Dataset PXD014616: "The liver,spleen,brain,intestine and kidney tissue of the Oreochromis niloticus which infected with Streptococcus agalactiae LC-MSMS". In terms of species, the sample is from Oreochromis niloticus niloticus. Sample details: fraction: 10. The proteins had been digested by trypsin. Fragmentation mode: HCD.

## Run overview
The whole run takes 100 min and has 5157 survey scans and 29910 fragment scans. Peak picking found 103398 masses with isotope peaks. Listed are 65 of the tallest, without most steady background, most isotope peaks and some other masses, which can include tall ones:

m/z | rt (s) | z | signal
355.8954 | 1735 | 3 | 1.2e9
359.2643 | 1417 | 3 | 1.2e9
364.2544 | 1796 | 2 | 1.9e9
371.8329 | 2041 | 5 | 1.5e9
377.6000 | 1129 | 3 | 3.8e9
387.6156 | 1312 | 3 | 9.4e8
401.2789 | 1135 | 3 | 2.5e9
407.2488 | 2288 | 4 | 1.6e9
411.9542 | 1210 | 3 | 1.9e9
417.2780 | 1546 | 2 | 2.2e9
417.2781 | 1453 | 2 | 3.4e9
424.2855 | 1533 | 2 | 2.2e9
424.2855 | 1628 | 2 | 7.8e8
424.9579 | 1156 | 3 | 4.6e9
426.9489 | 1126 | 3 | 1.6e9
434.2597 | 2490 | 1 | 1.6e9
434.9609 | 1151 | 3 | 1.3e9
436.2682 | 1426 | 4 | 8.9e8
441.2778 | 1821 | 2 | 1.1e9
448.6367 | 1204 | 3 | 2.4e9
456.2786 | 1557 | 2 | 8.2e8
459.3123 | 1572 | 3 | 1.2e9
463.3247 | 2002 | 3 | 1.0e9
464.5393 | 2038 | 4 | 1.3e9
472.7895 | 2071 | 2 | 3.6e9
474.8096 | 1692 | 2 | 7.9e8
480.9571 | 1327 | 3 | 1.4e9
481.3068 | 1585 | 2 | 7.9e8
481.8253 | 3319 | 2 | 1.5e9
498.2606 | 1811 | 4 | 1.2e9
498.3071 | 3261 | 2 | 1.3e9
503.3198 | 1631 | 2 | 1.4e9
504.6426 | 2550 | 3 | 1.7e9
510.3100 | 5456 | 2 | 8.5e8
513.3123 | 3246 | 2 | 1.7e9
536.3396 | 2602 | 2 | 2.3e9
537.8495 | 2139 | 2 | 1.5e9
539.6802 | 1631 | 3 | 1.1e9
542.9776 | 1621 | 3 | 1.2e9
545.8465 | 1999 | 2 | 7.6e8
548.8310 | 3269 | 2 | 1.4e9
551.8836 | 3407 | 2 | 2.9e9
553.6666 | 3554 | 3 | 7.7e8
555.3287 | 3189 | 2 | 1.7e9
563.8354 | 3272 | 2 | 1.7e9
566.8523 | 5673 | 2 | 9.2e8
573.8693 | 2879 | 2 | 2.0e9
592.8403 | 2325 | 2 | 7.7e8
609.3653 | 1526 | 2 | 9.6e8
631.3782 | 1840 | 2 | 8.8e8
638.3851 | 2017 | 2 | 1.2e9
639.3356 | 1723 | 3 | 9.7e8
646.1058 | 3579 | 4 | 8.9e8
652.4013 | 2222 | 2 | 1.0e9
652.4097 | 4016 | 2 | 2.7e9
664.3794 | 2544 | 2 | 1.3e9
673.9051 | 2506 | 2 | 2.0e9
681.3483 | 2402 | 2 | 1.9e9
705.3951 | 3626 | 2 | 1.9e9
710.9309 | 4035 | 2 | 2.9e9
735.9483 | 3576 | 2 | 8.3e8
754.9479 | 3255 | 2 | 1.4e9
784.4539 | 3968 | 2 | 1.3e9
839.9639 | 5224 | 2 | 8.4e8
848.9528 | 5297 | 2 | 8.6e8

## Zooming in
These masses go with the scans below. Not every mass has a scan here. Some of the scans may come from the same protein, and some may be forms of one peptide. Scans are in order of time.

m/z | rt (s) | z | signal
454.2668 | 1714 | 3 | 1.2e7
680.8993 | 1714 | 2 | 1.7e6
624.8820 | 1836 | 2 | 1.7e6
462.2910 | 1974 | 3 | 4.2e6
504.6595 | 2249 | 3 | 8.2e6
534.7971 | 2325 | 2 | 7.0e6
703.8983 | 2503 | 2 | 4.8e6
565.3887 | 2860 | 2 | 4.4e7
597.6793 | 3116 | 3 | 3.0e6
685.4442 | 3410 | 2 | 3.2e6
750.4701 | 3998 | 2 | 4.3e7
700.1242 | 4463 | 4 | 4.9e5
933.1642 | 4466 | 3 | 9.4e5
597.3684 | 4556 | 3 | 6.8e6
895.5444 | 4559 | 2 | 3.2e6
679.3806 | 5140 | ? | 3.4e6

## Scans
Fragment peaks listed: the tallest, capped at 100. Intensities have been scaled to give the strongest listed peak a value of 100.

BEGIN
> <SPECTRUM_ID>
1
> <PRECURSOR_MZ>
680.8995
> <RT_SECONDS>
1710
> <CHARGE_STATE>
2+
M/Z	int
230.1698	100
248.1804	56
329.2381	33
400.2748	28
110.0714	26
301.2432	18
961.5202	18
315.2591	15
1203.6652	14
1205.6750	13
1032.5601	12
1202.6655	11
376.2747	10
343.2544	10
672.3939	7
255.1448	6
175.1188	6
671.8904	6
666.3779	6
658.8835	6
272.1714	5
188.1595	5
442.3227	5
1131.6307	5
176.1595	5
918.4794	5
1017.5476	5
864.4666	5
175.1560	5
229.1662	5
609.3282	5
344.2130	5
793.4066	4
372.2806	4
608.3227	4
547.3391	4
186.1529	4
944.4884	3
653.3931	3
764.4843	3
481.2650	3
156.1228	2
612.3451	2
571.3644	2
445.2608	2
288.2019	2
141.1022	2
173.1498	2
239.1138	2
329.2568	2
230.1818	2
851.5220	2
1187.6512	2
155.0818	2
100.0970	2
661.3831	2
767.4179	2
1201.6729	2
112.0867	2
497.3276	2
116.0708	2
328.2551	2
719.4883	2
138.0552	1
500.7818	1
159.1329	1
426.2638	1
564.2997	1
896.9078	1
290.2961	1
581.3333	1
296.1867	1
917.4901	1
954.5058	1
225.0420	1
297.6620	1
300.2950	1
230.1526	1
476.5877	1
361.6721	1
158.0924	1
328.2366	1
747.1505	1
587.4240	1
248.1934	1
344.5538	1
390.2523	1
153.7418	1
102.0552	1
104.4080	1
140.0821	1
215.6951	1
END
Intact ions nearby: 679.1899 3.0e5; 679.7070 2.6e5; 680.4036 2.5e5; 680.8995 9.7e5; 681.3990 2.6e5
Putative IDs:
- (tmt)-VAPPGLSHTPR 0.99
Peak labels: y_1 175.1188, y_2 272.1714, y_7 767.4179, y_8 864.4666, y_9 961.5202, y_9^2 481.2650, y_10 1032.5601, b_1 329.2381, b_2 400.2748, b_3 497.3276, b_6 764.4843, b_7 851.5220, y_1-NH3 158.0924, y_2-NH3 255.1448, y_9-NH3 944.4884, a_1 301.2432, a_2 372.2806, precursor-H2O^2 671.8904, imm H 110.0714, imm R-NH3 112.0867, whole tag 230.1698, precursor-H2O^2+i 672.3939

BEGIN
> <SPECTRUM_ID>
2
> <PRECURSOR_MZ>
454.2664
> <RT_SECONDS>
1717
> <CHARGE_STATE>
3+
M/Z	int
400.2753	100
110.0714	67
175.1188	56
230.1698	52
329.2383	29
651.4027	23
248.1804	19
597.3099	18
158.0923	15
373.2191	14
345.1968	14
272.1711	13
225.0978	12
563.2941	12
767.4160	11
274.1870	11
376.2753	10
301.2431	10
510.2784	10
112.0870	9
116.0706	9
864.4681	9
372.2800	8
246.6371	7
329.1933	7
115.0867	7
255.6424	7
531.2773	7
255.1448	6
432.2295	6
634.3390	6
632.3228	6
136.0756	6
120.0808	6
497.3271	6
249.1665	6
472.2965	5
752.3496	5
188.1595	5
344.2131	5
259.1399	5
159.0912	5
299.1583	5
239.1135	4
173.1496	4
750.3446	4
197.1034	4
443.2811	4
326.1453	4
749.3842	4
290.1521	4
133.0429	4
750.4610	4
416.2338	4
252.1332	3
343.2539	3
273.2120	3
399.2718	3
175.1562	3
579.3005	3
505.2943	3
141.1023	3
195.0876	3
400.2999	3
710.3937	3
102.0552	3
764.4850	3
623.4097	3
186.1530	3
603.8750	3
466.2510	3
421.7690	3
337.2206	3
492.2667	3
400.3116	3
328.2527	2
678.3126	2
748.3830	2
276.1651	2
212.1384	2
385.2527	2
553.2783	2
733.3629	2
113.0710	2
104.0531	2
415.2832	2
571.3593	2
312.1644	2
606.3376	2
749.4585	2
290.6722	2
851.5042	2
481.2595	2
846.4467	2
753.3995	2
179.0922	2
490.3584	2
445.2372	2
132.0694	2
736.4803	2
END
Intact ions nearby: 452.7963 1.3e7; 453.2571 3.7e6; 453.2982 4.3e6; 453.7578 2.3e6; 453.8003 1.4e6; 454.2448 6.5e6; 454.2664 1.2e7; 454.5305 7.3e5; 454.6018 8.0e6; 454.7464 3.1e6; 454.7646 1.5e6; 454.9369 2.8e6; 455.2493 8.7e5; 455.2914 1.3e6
The same neutral mass as scan 1, at another charge and at about the same time. The peaks in common include scan 1's b_2, b_3, b_6, y_1, y_2, y_7, y_8 and y_9^2.
Putative IDs:
- (tmt)-VAPPGLSHTPR 0.99
Peak labels: y_1 175.1188, y_2 272.1711, y_3 373.2191, y_4 510.2784, y_4^2 255.6424, y_5 597.3099, y_5^2 299.1583, y_6 710.3937, y_7 767.4160, y_8 864.4681, y_9^2 481.2595, b_1 329.2383, b_2 400.2753, b_3 497.3271, b_5 651.4027, b_6 764.4850, y_1-NH3 158.0923, y_2-NH3 255.1448, y_4-H2O 492.2667, y_4-H2O^2 246.6371, y_5-H2O 579.3005, y_5-H2O^2 290.1521, a_1 301.2431, a_2 372.2800, a_5 623.4097, int. SH-CO 197.1034, int. SH 225.0978, int. HT 239.1135, int. PPG 252.1332, int. SHT 326.1453, imm H 110.0714, imm R-NH3 112.0870, whole tag 230.1698

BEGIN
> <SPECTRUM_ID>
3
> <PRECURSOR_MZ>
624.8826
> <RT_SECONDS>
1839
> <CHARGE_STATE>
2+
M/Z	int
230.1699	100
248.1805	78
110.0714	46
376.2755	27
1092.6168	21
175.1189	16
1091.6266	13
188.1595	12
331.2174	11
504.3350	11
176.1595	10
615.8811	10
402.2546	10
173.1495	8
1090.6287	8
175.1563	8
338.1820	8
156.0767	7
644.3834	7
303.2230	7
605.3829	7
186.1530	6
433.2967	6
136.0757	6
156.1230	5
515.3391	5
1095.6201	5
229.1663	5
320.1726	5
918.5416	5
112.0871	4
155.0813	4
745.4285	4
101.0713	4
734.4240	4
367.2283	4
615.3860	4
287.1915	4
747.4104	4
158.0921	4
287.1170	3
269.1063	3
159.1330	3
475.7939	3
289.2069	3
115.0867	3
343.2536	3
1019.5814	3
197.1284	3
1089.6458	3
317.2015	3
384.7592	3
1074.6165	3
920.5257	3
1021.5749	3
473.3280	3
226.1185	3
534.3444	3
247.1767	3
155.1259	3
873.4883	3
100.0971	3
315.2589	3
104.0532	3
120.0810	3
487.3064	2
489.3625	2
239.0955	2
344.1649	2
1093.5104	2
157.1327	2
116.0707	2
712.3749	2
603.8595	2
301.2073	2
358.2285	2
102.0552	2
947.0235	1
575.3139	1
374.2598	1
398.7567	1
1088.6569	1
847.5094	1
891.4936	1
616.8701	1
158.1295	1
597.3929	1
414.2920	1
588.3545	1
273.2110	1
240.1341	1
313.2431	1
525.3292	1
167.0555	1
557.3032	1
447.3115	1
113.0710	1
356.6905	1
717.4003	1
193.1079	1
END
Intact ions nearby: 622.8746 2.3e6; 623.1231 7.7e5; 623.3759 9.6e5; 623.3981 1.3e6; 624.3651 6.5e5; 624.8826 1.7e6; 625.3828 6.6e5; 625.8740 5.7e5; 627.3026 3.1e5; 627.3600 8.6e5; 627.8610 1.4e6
Putative IDs:
- (tmt)-TALETQK(tmt) 0.99
Peak labels: y_1 376.2755, y_2 504.3350, y_3 605.3829, y_4 734.4240, y_5 847.5094, y_6 918.5416, b_1 331.2174, b_2 402.2546, b_3 515.3391, b_4 644.3834, b_5 745.4285, b_6 873.4883, y_2-NH3 487.3064, y_3-NH3 588.3545, y_4-NH3 717.4003, a_1 303.2230, a_2 374.2598, precursor-H2O^2 615.8811, imm Q 101.0713, imm E 102.0552, whole tag 230.1699

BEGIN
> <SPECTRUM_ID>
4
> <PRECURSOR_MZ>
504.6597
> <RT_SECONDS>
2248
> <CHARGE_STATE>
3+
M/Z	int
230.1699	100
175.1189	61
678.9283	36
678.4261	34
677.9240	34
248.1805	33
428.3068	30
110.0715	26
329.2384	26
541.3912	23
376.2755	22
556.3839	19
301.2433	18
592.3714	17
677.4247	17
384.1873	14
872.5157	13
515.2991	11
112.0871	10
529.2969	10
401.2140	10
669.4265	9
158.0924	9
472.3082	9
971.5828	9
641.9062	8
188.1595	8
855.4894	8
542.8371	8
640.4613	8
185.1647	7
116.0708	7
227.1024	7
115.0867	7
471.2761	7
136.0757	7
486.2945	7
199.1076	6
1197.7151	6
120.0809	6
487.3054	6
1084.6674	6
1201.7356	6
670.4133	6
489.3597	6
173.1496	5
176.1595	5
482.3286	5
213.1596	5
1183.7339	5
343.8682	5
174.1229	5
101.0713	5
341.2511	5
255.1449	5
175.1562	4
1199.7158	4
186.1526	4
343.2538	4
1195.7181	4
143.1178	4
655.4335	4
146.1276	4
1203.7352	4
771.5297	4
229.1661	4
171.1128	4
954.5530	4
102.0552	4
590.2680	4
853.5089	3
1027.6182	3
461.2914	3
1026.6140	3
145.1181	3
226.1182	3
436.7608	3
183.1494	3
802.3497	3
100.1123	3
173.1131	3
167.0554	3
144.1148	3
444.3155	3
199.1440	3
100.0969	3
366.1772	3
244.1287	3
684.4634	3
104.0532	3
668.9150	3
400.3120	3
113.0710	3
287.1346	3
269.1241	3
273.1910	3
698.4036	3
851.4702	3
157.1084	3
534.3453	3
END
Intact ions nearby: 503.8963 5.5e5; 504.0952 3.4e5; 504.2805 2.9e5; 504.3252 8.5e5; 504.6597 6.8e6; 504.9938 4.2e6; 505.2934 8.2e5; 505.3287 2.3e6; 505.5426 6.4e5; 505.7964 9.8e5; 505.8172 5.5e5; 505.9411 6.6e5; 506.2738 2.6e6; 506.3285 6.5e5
Putative IDs:
- (tmt)-VVLVGGK(tmt)PER 0.99
Peak labels: y_1 175.1189, y_3 401.2140, y_6 872.5157, y_6^2 436.7608, y_7 971.5828, y_7^2 486.2945, y_8 1084.6674, y_8^2 542.8371, y_9 1183.7339, y_9^2 592.3714, b_1 329.2384, b_2 428.3068, b_3 541.3912, b_4 640.4613, b_7^2 556.3839, b_9^2 669.4265, y_1-H2O 157.1084, y_1-NH3 158.0924, y_2-NH3 287.1346, y_3-NH3 384.1873, y_6-NH3 855.4894, y_7-NH3 954.5530, a_1 301.2433, a_2 400.3120, int. GGK(tmt) 472.3082, imm E 102.0552, imm R-NH3 112.0871, whole tag 230.1699

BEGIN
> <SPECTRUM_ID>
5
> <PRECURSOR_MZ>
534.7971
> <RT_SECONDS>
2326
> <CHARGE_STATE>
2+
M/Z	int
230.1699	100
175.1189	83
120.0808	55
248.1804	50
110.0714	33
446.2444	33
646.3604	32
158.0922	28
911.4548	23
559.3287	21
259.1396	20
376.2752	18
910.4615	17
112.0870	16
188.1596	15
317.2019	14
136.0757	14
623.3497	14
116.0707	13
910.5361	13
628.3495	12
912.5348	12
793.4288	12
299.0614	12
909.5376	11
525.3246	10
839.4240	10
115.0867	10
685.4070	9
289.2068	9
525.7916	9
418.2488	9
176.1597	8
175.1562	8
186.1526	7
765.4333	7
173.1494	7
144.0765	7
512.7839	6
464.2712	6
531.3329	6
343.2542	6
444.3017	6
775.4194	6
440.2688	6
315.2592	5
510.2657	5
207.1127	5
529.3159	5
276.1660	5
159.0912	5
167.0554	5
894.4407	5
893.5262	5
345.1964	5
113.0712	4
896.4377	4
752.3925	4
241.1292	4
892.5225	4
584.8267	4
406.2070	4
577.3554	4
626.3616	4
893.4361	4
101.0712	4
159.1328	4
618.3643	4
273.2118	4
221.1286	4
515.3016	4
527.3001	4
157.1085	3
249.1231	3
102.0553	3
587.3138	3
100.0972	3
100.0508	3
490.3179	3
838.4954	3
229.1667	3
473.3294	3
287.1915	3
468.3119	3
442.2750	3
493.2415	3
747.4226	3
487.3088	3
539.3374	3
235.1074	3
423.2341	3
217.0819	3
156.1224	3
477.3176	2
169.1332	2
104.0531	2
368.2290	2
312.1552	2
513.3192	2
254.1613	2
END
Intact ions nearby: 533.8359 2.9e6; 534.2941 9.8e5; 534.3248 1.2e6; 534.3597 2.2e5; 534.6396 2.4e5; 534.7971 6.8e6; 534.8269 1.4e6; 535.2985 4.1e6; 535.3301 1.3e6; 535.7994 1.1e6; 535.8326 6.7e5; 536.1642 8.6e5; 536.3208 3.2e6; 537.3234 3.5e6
Putative IDs:
- (tmt)-SEISFTR 0.90
Peak labels: y_1 175.1189, y_2 276.1660, y_3 423.2341, y_4 510.2657, y_5 623.3497, y_6 752.3925, b_1 317.2019, b_2 446.2444, b_3 559.3287, b_4 646.3604, b_5 793.4288, y_1-H2O 157.1085, y_1-NH3 158.0922, y_2-NH3 259.1396, y_3-NH3 406.2070, y_4-NH3 493.2415, b_4-H2O 628.3495, b_5-H2O 775.4194, a_1 289.2068, a_2 418.2488, a_3 531.3329, a_4 618.3643, a_5 765.4333, precursor-H2O^2 525.7916, imm E 102.0553, imm R-NH3 112.0870, imm F 120.0808, whole tag 230.1699

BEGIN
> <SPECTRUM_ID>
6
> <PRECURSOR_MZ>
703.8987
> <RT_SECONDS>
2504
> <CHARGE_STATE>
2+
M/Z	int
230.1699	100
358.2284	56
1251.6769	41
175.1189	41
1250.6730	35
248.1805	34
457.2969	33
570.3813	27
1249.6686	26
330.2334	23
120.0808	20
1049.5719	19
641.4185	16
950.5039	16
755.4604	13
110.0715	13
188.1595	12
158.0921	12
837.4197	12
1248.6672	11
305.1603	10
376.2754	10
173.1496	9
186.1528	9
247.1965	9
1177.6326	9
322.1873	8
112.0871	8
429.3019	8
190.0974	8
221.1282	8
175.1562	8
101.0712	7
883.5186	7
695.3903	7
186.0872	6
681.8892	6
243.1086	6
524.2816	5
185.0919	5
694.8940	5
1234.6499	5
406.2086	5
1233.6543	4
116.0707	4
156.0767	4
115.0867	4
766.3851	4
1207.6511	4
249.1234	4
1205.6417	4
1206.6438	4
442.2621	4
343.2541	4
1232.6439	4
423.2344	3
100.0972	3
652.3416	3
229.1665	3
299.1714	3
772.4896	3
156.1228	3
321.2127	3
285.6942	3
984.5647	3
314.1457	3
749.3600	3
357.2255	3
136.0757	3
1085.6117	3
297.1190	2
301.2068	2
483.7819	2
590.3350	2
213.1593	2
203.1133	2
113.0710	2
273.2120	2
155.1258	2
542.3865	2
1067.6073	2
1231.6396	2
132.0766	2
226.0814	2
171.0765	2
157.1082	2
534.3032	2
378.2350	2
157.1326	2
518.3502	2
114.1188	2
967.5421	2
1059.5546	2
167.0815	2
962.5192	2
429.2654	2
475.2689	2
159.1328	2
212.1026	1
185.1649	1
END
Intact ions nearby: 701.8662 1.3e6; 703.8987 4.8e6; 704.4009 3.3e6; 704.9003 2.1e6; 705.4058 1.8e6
Putative IDs:
- (tmt)-QVLANQTTFR 0.99
Peak labels: y_1 175.1189, y_2 322.1873, y_3 423.2344, y_4 524.2816, y_5 652.3416, y_6 766.3851, y_7 837.4197, y_8 950.5039, y_9 1049.5719, b_1 358.2284, b_2 457.2969, b_3 570.3813, b_4 641.4185, b_5 755.4604, b_6 883.5186, b_7 984.5647, b_8 1085.6117, y_1-H2O 157.1082, y_1-NH3 158.0921, y_2-NH3 305.1603, y_3-NH3 406.2086, y_6-NH3 749.3600, b_7-NH3 967.5421, b_8-H2O 1067.6073, a_1 330.2334, a_2 429.3019, a_3 542.3865, precursor-H2O^2 694.8940, precursor-NH3^2 695.3903, int. VL-CO 185.1649, int. AN 186.0872, int. VL 213.1593, int. TF-CO 221.1282, int. NQ 243.1086, int. TF 249.1234, int. LAN 299.1714, int. ANQ 314.1457, imm Q 101.0712, imm R-NH3 112.0871, imm F 120.0808, whole tag 230.1699

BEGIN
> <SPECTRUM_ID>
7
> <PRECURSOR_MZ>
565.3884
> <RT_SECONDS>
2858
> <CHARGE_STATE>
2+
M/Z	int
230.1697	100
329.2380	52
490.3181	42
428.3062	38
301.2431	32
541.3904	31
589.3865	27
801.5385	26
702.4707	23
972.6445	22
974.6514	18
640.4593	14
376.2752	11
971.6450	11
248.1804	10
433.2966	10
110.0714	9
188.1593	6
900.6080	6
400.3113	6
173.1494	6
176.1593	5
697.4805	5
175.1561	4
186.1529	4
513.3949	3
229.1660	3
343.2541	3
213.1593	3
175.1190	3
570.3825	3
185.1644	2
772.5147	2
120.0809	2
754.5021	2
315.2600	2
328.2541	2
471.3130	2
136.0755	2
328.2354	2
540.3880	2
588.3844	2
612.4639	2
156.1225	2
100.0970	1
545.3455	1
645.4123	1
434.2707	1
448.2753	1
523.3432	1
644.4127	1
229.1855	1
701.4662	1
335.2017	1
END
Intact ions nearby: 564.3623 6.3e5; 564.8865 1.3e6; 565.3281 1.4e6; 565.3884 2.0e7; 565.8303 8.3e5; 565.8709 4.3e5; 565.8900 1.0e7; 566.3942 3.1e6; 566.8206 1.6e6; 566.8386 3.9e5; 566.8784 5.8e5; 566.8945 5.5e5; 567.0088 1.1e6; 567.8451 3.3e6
Against scan 4, the neutral mass is about 382.20 Da lighter. Recurring here: scan 4's b_1, b_2, b_3 and b_4. Moved by the same mass: that scan's y_6 to 490.3181 (y_3 here), y_7 to 589.3865 (y_4 here), y_8 to 702.4707 (y_5 here), y_9 to 801.5385 (y_6 here).
Putative IDs:
- (tmt)-VVLVGGK(tmt) 0.99
Peak labels: y_1 376.2752, y_2 433.2966, y_3 490.3181, y_4 589.3865, y_5 702.4707, y_6 801.5385, b_1 329.2380, b_2 428.3062, b_3 541.3904, b_4 640.4593, b_5 697.4805, b_6 754.5021, a_1 301.2431, a_2 400.3113, a_3 513.3949, a_4 612.4639, int. VL-CO 185.1644, int. VL 213.1593, whole tag 230.1697

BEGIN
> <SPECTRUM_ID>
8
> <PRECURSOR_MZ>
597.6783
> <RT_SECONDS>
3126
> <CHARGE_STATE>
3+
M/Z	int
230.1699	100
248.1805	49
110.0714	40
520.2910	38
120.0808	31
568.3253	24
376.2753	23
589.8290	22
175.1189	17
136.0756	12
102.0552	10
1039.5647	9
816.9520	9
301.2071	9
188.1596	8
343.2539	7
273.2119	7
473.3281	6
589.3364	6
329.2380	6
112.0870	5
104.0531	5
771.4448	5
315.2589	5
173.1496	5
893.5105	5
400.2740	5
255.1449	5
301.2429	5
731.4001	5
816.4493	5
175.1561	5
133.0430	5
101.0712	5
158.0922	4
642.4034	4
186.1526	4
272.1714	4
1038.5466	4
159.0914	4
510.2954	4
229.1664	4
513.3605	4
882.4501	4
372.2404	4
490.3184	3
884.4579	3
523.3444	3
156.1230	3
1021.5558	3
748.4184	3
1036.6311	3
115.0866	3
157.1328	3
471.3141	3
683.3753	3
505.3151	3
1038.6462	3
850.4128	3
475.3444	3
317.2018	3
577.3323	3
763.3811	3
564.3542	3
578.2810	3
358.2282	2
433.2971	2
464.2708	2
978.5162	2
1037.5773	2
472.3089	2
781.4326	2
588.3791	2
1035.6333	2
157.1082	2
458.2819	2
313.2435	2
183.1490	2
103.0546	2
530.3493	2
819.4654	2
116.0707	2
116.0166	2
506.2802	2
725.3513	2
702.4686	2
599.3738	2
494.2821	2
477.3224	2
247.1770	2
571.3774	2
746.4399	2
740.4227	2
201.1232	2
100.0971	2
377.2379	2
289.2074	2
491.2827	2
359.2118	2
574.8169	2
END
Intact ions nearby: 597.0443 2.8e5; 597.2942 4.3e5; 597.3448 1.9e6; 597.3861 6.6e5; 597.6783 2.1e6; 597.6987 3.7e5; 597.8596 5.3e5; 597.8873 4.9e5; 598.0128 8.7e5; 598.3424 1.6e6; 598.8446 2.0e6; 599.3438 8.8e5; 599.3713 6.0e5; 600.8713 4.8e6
Putative IDs:
- (tmt)-VALEEFENK(tmt)PR as its M+1 isotope 0.85
- none of these 0.15
Peak labels: y_1 175.1189, y_2 272.1714, y_4^2 372.2404, y_6^2 510.2954, y_7^2 574.8169, y_10^2 731.4001, b_1 329.2380, b_2 400.2740, b_3 513.3605, b_4 642.4034, b_5 771.4448, y_1-H2O 157.1082, y_1-NH3 158.0922, y_2-NH3 255.1449, a_1 301.2429, imm E 102.0552, imm R-NH3 112.0870, imm F 120.0808, whole tag 230.1699

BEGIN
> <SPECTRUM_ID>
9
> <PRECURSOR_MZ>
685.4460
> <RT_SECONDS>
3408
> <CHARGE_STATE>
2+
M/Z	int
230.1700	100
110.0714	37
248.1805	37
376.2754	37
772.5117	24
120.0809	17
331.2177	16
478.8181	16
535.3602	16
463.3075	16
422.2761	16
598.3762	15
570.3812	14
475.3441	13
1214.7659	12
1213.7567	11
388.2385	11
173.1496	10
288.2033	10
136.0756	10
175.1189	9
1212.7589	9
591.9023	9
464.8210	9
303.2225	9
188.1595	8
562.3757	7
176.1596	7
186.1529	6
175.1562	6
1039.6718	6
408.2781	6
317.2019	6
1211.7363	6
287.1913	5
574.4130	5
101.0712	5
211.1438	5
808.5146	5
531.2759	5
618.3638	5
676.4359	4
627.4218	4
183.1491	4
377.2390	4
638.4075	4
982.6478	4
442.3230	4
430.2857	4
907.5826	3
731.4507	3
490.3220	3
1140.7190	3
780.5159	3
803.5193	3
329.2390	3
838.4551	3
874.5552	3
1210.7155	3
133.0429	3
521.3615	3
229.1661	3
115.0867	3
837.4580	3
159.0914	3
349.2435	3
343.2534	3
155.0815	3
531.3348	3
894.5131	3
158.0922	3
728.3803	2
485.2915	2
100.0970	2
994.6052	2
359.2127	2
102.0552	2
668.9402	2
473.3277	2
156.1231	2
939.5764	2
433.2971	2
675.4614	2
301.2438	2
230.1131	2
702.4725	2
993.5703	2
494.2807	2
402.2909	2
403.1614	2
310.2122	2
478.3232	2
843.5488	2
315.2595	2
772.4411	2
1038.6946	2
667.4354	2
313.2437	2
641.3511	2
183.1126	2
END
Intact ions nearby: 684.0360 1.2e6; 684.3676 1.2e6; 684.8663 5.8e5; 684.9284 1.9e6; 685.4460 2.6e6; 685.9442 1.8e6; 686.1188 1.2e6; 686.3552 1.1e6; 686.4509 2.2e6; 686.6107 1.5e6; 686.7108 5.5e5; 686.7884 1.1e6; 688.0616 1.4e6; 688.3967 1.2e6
Putative IDs:
- (tmt)-TGPLPLVSK(tmt) 0.99
Peak labels: y_1 376.2754, y_2 463.3075, y_3 562.3757, y_4 675.4614, y_5 772.5117, y_7 982.6478, y_8 1039.6718, b_1 331.2177, b_2 388.2385, b_3 485.2915, b_4 598.3762, b_6 808.5146, b_7 907.5826, b_8 994.6052, a_1 303.2225, a_4 570.3812, a_6 780.5159, precursor-H2O^2 676.4359, int. PLV 310.2122, whole tag 230.1700

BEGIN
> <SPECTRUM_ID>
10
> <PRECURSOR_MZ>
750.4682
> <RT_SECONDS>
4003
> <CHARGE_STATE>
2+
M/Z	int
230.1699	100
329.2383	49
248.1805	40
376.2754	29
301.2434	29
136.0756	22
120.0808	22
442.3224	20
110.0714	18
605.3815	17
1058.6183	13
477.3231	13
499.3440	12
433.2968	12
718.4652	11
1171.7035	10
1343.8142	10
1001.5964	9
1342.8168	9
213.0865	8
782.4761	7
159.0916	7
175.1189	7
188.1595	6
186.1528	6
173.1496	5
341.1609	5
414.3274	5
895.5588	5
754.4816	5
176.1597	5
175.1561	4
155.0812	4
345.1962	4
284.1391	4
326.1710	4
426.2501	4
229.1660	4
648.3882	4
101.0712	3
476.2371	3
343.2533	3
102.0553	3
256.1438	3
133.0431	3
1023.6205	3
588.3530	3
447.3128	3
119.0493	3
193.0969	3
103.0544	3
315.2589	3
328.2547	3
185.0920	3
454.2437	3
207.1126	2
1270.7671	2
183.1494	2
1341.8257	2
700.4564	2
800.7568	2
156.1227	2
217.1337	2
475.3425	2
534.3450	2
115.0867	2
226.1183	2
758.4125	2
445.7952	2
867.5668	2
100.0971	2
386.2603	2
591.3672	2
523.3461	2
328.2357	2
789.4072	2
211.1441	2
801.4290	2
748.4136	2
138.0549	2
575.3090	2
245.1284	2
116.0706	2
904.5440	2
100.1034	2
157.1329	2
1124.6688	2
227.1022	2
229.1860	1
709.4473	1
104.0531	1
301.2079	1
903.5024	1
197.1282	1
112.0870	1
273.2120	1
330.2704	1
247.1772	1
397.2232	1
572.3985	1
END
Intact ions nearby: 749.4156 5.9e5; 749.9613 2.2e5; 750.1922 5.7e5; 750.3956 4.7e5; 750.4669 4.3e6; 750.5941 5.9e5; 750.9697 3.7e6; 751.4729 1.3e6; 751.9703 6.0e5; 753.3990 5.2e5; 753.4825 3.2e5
Putative IDs:
- (tmt)-VLGIYTFTK(tmt) 0.25
- none of these 0.75
Peak labels: y_1 376.2754, y_2 477.3231, y_6 1001.5964, y_7 1058.6183, y_8 1171.7035, b_1 329.2383, b_2 442.3224, b_3 499.3440, b_7 1023.6205, b_8 1124.6688, a_1 301.2434, a_2 414.3274, imm F 120.0808, imm Y 136.0756, whole tag 230.1699

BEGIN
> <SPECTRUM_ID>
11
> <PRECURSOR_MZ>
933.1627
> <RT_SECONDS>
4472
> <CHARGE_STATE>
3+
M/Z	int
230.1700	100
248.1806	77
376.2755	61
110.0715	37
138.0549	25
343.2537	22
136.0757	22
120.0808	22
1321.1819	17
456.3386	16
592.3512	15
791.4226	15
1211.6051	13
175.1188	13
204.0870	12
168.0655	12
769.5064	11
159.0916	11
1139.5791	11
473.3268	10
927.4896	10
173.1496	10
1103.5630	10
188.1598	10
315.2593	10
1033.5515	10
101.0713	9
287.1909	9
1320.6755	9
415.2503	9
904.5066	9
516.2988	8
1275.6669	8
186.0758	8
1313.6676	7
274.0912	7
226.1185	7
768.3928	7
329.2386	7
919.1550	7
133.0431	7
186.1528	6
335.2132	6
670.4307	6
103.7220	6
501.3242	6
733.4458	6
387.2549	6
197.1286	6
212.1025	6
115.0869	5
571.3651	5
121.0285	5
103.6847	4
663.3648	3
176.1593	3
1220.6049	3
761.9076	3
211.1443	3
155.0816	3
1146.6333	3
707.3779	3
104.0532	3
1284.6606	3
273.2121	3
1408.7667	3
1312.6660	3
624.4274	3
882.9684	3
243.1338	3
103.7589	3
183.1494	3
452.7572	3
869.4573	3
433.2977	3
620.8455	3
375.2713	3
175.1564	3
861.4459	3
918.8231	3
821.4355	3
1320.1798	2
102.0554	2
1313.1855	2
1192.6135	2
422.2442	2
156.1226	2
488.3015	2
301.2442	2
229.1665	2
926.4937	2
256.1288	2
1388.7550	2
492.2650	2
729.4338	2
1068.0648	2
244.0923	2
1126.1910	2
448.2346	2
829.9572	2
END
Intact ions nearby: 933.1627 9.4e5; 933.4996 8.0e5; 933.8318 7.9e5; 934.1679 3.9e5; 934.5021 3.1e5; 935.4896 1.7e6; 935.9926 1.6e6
Putative IDs:
- (tmt)-GQTFQIELELNRPFSTDTDK(tmt) 0.99
Peak labels: y_1 376.2755, y_3 592.3512, y_4 707.3779, y_6^2 448.2346, y_8 1139.5791, y_11^2 761.9076, y_13^2 882.9684, y_16^2 1068.0648, b_1 287.1909, b_2 415.2503, b_3 516.2988, b_4 663.3648, b_5 791.4226, b_6 904.5066, b_7 1033.5515, b_8 1146.6333, b_9 1275.6669, b_10 1388.7550, b_12^2 829.9572, b_17^2 1103.5630, b_19^2 1211.6051, b_12-NH3^2 821.4355, a_2 387.2549, a_3 488.3015, precursor-NH3^3 927.4896, imm Q 101.0713, imm E 102.0554, imm F 120.0808, whole tag 230.1700

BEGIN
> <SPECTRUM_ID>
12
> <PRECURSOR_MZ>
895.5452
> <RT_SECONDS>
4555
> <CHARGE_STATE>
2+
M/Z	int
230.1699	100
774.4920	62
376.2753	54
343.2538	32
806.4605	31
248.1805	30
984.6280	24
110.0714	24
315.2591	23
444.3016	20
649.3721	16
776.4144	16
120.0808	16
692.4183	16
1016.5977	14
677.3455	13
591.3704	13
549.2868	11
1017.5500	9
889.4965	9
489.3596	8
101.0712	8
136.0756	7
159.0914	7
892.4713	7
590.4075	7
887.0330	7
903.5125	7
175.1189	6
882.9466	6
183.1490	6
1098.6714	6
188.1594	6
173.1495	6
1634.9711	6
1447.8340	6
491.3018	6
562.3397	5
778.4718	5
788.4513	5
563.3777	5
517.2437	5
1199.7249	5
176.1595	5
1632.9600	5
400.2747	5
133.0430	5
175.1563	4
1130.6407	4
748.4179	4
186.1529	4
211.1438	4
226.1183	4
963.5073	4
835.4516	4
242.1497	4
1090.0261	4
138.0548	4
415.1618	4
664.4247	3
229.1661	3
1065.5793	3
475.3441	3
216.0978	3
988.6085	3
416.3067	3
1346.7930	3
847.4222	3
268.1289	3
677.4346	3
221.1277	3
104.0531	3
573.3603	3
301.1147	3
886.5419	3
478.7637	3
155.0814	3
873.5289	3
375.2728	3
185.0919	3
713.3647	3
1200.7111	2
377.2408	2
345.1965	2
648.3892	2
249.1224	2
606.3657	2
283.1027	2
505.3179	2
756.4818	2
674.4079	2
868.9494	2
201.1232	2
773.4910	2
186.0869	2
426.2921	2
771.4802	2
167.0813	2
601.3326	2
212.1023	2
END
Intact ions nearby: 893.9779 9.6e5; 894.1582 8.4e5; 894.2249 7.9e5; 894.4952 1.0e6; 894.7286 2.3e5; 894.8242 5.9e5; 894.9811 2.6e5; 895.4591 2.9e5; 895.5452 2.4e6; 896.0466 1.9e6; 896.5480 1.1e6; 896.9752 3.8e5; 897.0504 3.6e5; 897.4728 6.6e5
Putative IDs:
- (tmt)-ITFTNPLPSTLK(tmt) 0.99
Peak labels: y_1 376.2753, y_2 489.3596, y_3 590.4075, y_4 677.4346, y_5 774.4920, y_7 984.6280, y_8 1098.6714, y_9 1199.7249, y_10 1346.7930, y_11 1447.8340, b_1 343.2538, b_2 444.3016, b_3 591.3704, b_4 692.4183, b_5 806.4605, b_6 903.5125, b_7 1016.5977, y_5-H2O 756.4818, b_2-H2O 426.2921, b_3-H2O 573.3603, b_4-H2O 674.4079, b_5-H2O 788.4513, a_1 315.2591, a_2 416.3067, a_3 563.3777, a_4 664.4247, a_7 988.6085, precursor-H2O^2 886.5419, precursor-NH3^2 887.0330, int. PS-H2O 167.0813, int. PL-CO 183.1490, int. PS 185.0919, int. PL 211.1438, int. NP 212.1023, int. TN 216.0978, int. TF-CO 221.1277, int. TF 249.1224, imm F 120.0808, whole tag 230.1699

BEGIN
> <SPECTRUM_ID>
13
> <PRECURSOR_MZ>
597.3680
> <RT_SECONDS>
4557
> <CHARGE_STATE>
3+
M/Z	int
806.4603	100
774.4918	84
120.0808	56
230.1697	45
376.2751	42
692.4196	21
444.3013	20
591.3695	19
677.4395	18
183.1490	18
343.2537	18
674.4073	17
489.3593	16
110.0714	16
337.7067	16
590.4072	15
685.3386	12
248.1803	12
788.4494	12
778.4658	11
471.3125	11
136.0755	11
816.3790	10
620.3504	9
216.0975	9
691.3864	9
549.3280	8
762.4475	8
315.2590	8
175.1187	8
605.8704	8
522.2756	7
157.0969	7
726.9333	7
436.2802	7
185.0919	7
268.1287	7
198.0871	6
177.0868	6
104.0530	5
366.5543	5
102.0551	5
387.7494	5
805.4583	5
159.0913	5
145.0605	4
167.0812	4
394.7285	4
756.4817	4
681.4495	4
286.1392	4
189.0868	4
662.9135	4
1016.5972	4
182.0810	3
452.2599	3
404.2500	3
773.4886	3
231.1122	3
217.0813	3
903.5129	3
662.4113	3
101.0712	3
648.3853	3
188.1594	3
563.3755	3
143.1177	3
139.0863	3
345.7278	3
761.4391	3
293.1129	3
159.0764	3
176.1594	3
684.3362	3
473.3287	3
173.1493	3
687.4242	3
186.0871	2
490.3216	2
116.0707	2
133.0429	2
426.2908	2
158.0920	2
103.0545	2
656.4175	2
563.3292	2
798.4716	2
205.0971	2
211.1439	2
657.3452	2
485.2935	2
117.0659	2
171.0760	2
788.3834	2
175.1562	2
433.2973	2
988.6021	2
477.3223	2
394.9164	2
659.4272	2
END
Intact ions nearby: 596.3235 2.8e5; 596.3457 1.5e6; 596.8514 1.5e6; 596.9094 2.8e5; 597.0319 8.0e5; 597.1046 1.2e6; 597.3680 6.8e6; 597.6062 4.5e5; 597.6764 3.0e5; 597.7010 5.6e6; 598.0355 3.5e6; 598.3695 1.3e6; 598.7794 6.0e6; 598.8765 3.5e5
The same neutral mass as scan 12, at another charge and at about the same time. Recurring here: that scan's b_5, b_6, b_7, y_1, y_2, y_3, y_4 and y_5.
Putative IDs:
- (tmt)-ITFTNPLPSTLK(tmt) 0.99
Peak labels: y_1 376.2751, y_2 489.3593, y_3 590.4072, y_4 677.4395, y_5 774.4918, y_5^2 387.7494, b_1 343.2537, b_2 444.3013, b_3 591.3695, b_4 692.4196, b_5 806.4603, b_6 903.5129, b_7 1016.5972, y_4-H2O 659.4272, y_5-H2O 756.4817, b_2-H2O 426.2908, b_4-H2O 674.4073, b_5-H2O 788.4494, a_1 315.2590, a_3 563.3755, a_5 778.4658, a_7 988.6021, int. PS-CO 157.0969, int. PS-H2O 167.0812, int. ST-H2O 171.0760, int. PL-CO 183.1490, int. PS 185.0919, int. ST 189.0868, int. TN-H2O 198.0871, int. PL 211.1439, int. TN 216.0975, int. PST-H2O 268.1287, int. PST 286.1392, imm F 120.0808, whole tag 230.1697

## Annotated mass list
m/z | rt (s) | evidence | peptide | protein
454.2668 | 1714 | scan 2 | (tmt)-VAPPGLSHTPR | ATP1B1
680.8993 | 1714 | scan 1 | (tmt)-VAPPGLSHTPR | ATP1B1
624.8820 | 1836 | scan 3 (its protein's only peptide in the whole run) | (tmt)-TALETQK(tmt) | PPFIBP1 (rests on one peptide)
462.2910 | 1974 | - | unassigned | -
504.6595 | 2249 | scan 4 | (tmt)-VVLVGGK(tmt)PER | HNRNPK
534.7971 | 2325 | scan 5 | (tmt)-SEISFTR | ATP1B1
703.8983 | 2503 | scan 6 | (tmt)-QVLANQTTFR | TGM1
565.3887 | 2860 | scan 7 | (tmt)-VVLVGGK(tmt) | HNRNPK
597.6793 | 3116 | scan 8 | (tmt)-VALEEFENK(tmt)PR as its M+1 isotope | UBR4
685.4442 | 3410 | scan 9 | (tmt)-TGPLPLVSK(tmt) | TGM1
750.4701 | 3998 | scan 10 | (tmt)-VLGIYTFTK(tmt) (only a guess) | UBR4, if the peptide is right
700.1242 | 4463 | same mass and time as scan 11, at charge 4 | (tmt)-GQTFQIELELNRPFSTDTDK(tmt) | TGM1
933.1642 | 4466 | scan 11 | (tmt)-GQTFQIELELNRPFSTDTDK(tmt) | TGM1
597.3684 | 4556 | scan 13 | (tmt)-ITFTNPLPSTLK(tmt) | TGM1
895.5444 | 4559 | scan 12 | (tmt)-ITFTNPLPSTLK(tmt) | TGM1
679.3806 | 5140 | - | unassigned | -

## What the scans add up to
- Scans 1, 2 and 5: 2 peptides of Sodium/potassium-transporting ATPase subunit beta (ATP1B1, I3KT86). These scans cover residues 71-81 and 85-91 of its 294 residues.
- Scans 4 and 7: 2 peptides of Heterogeneous nuclear ribonucleoprotein K (HNRNPK, A0A669CGM5). These scans cover residues 196-205 of its 456 residues.
- Scans 6, 9, 11, 12 and 13: 4 peptides of Protein-glutamine gamma-glutamyltransferase K (TGM1, A0A669CDL6). These scans cover residues 136-155, 162-170, 677-686 and 710-721 of its 803 residues.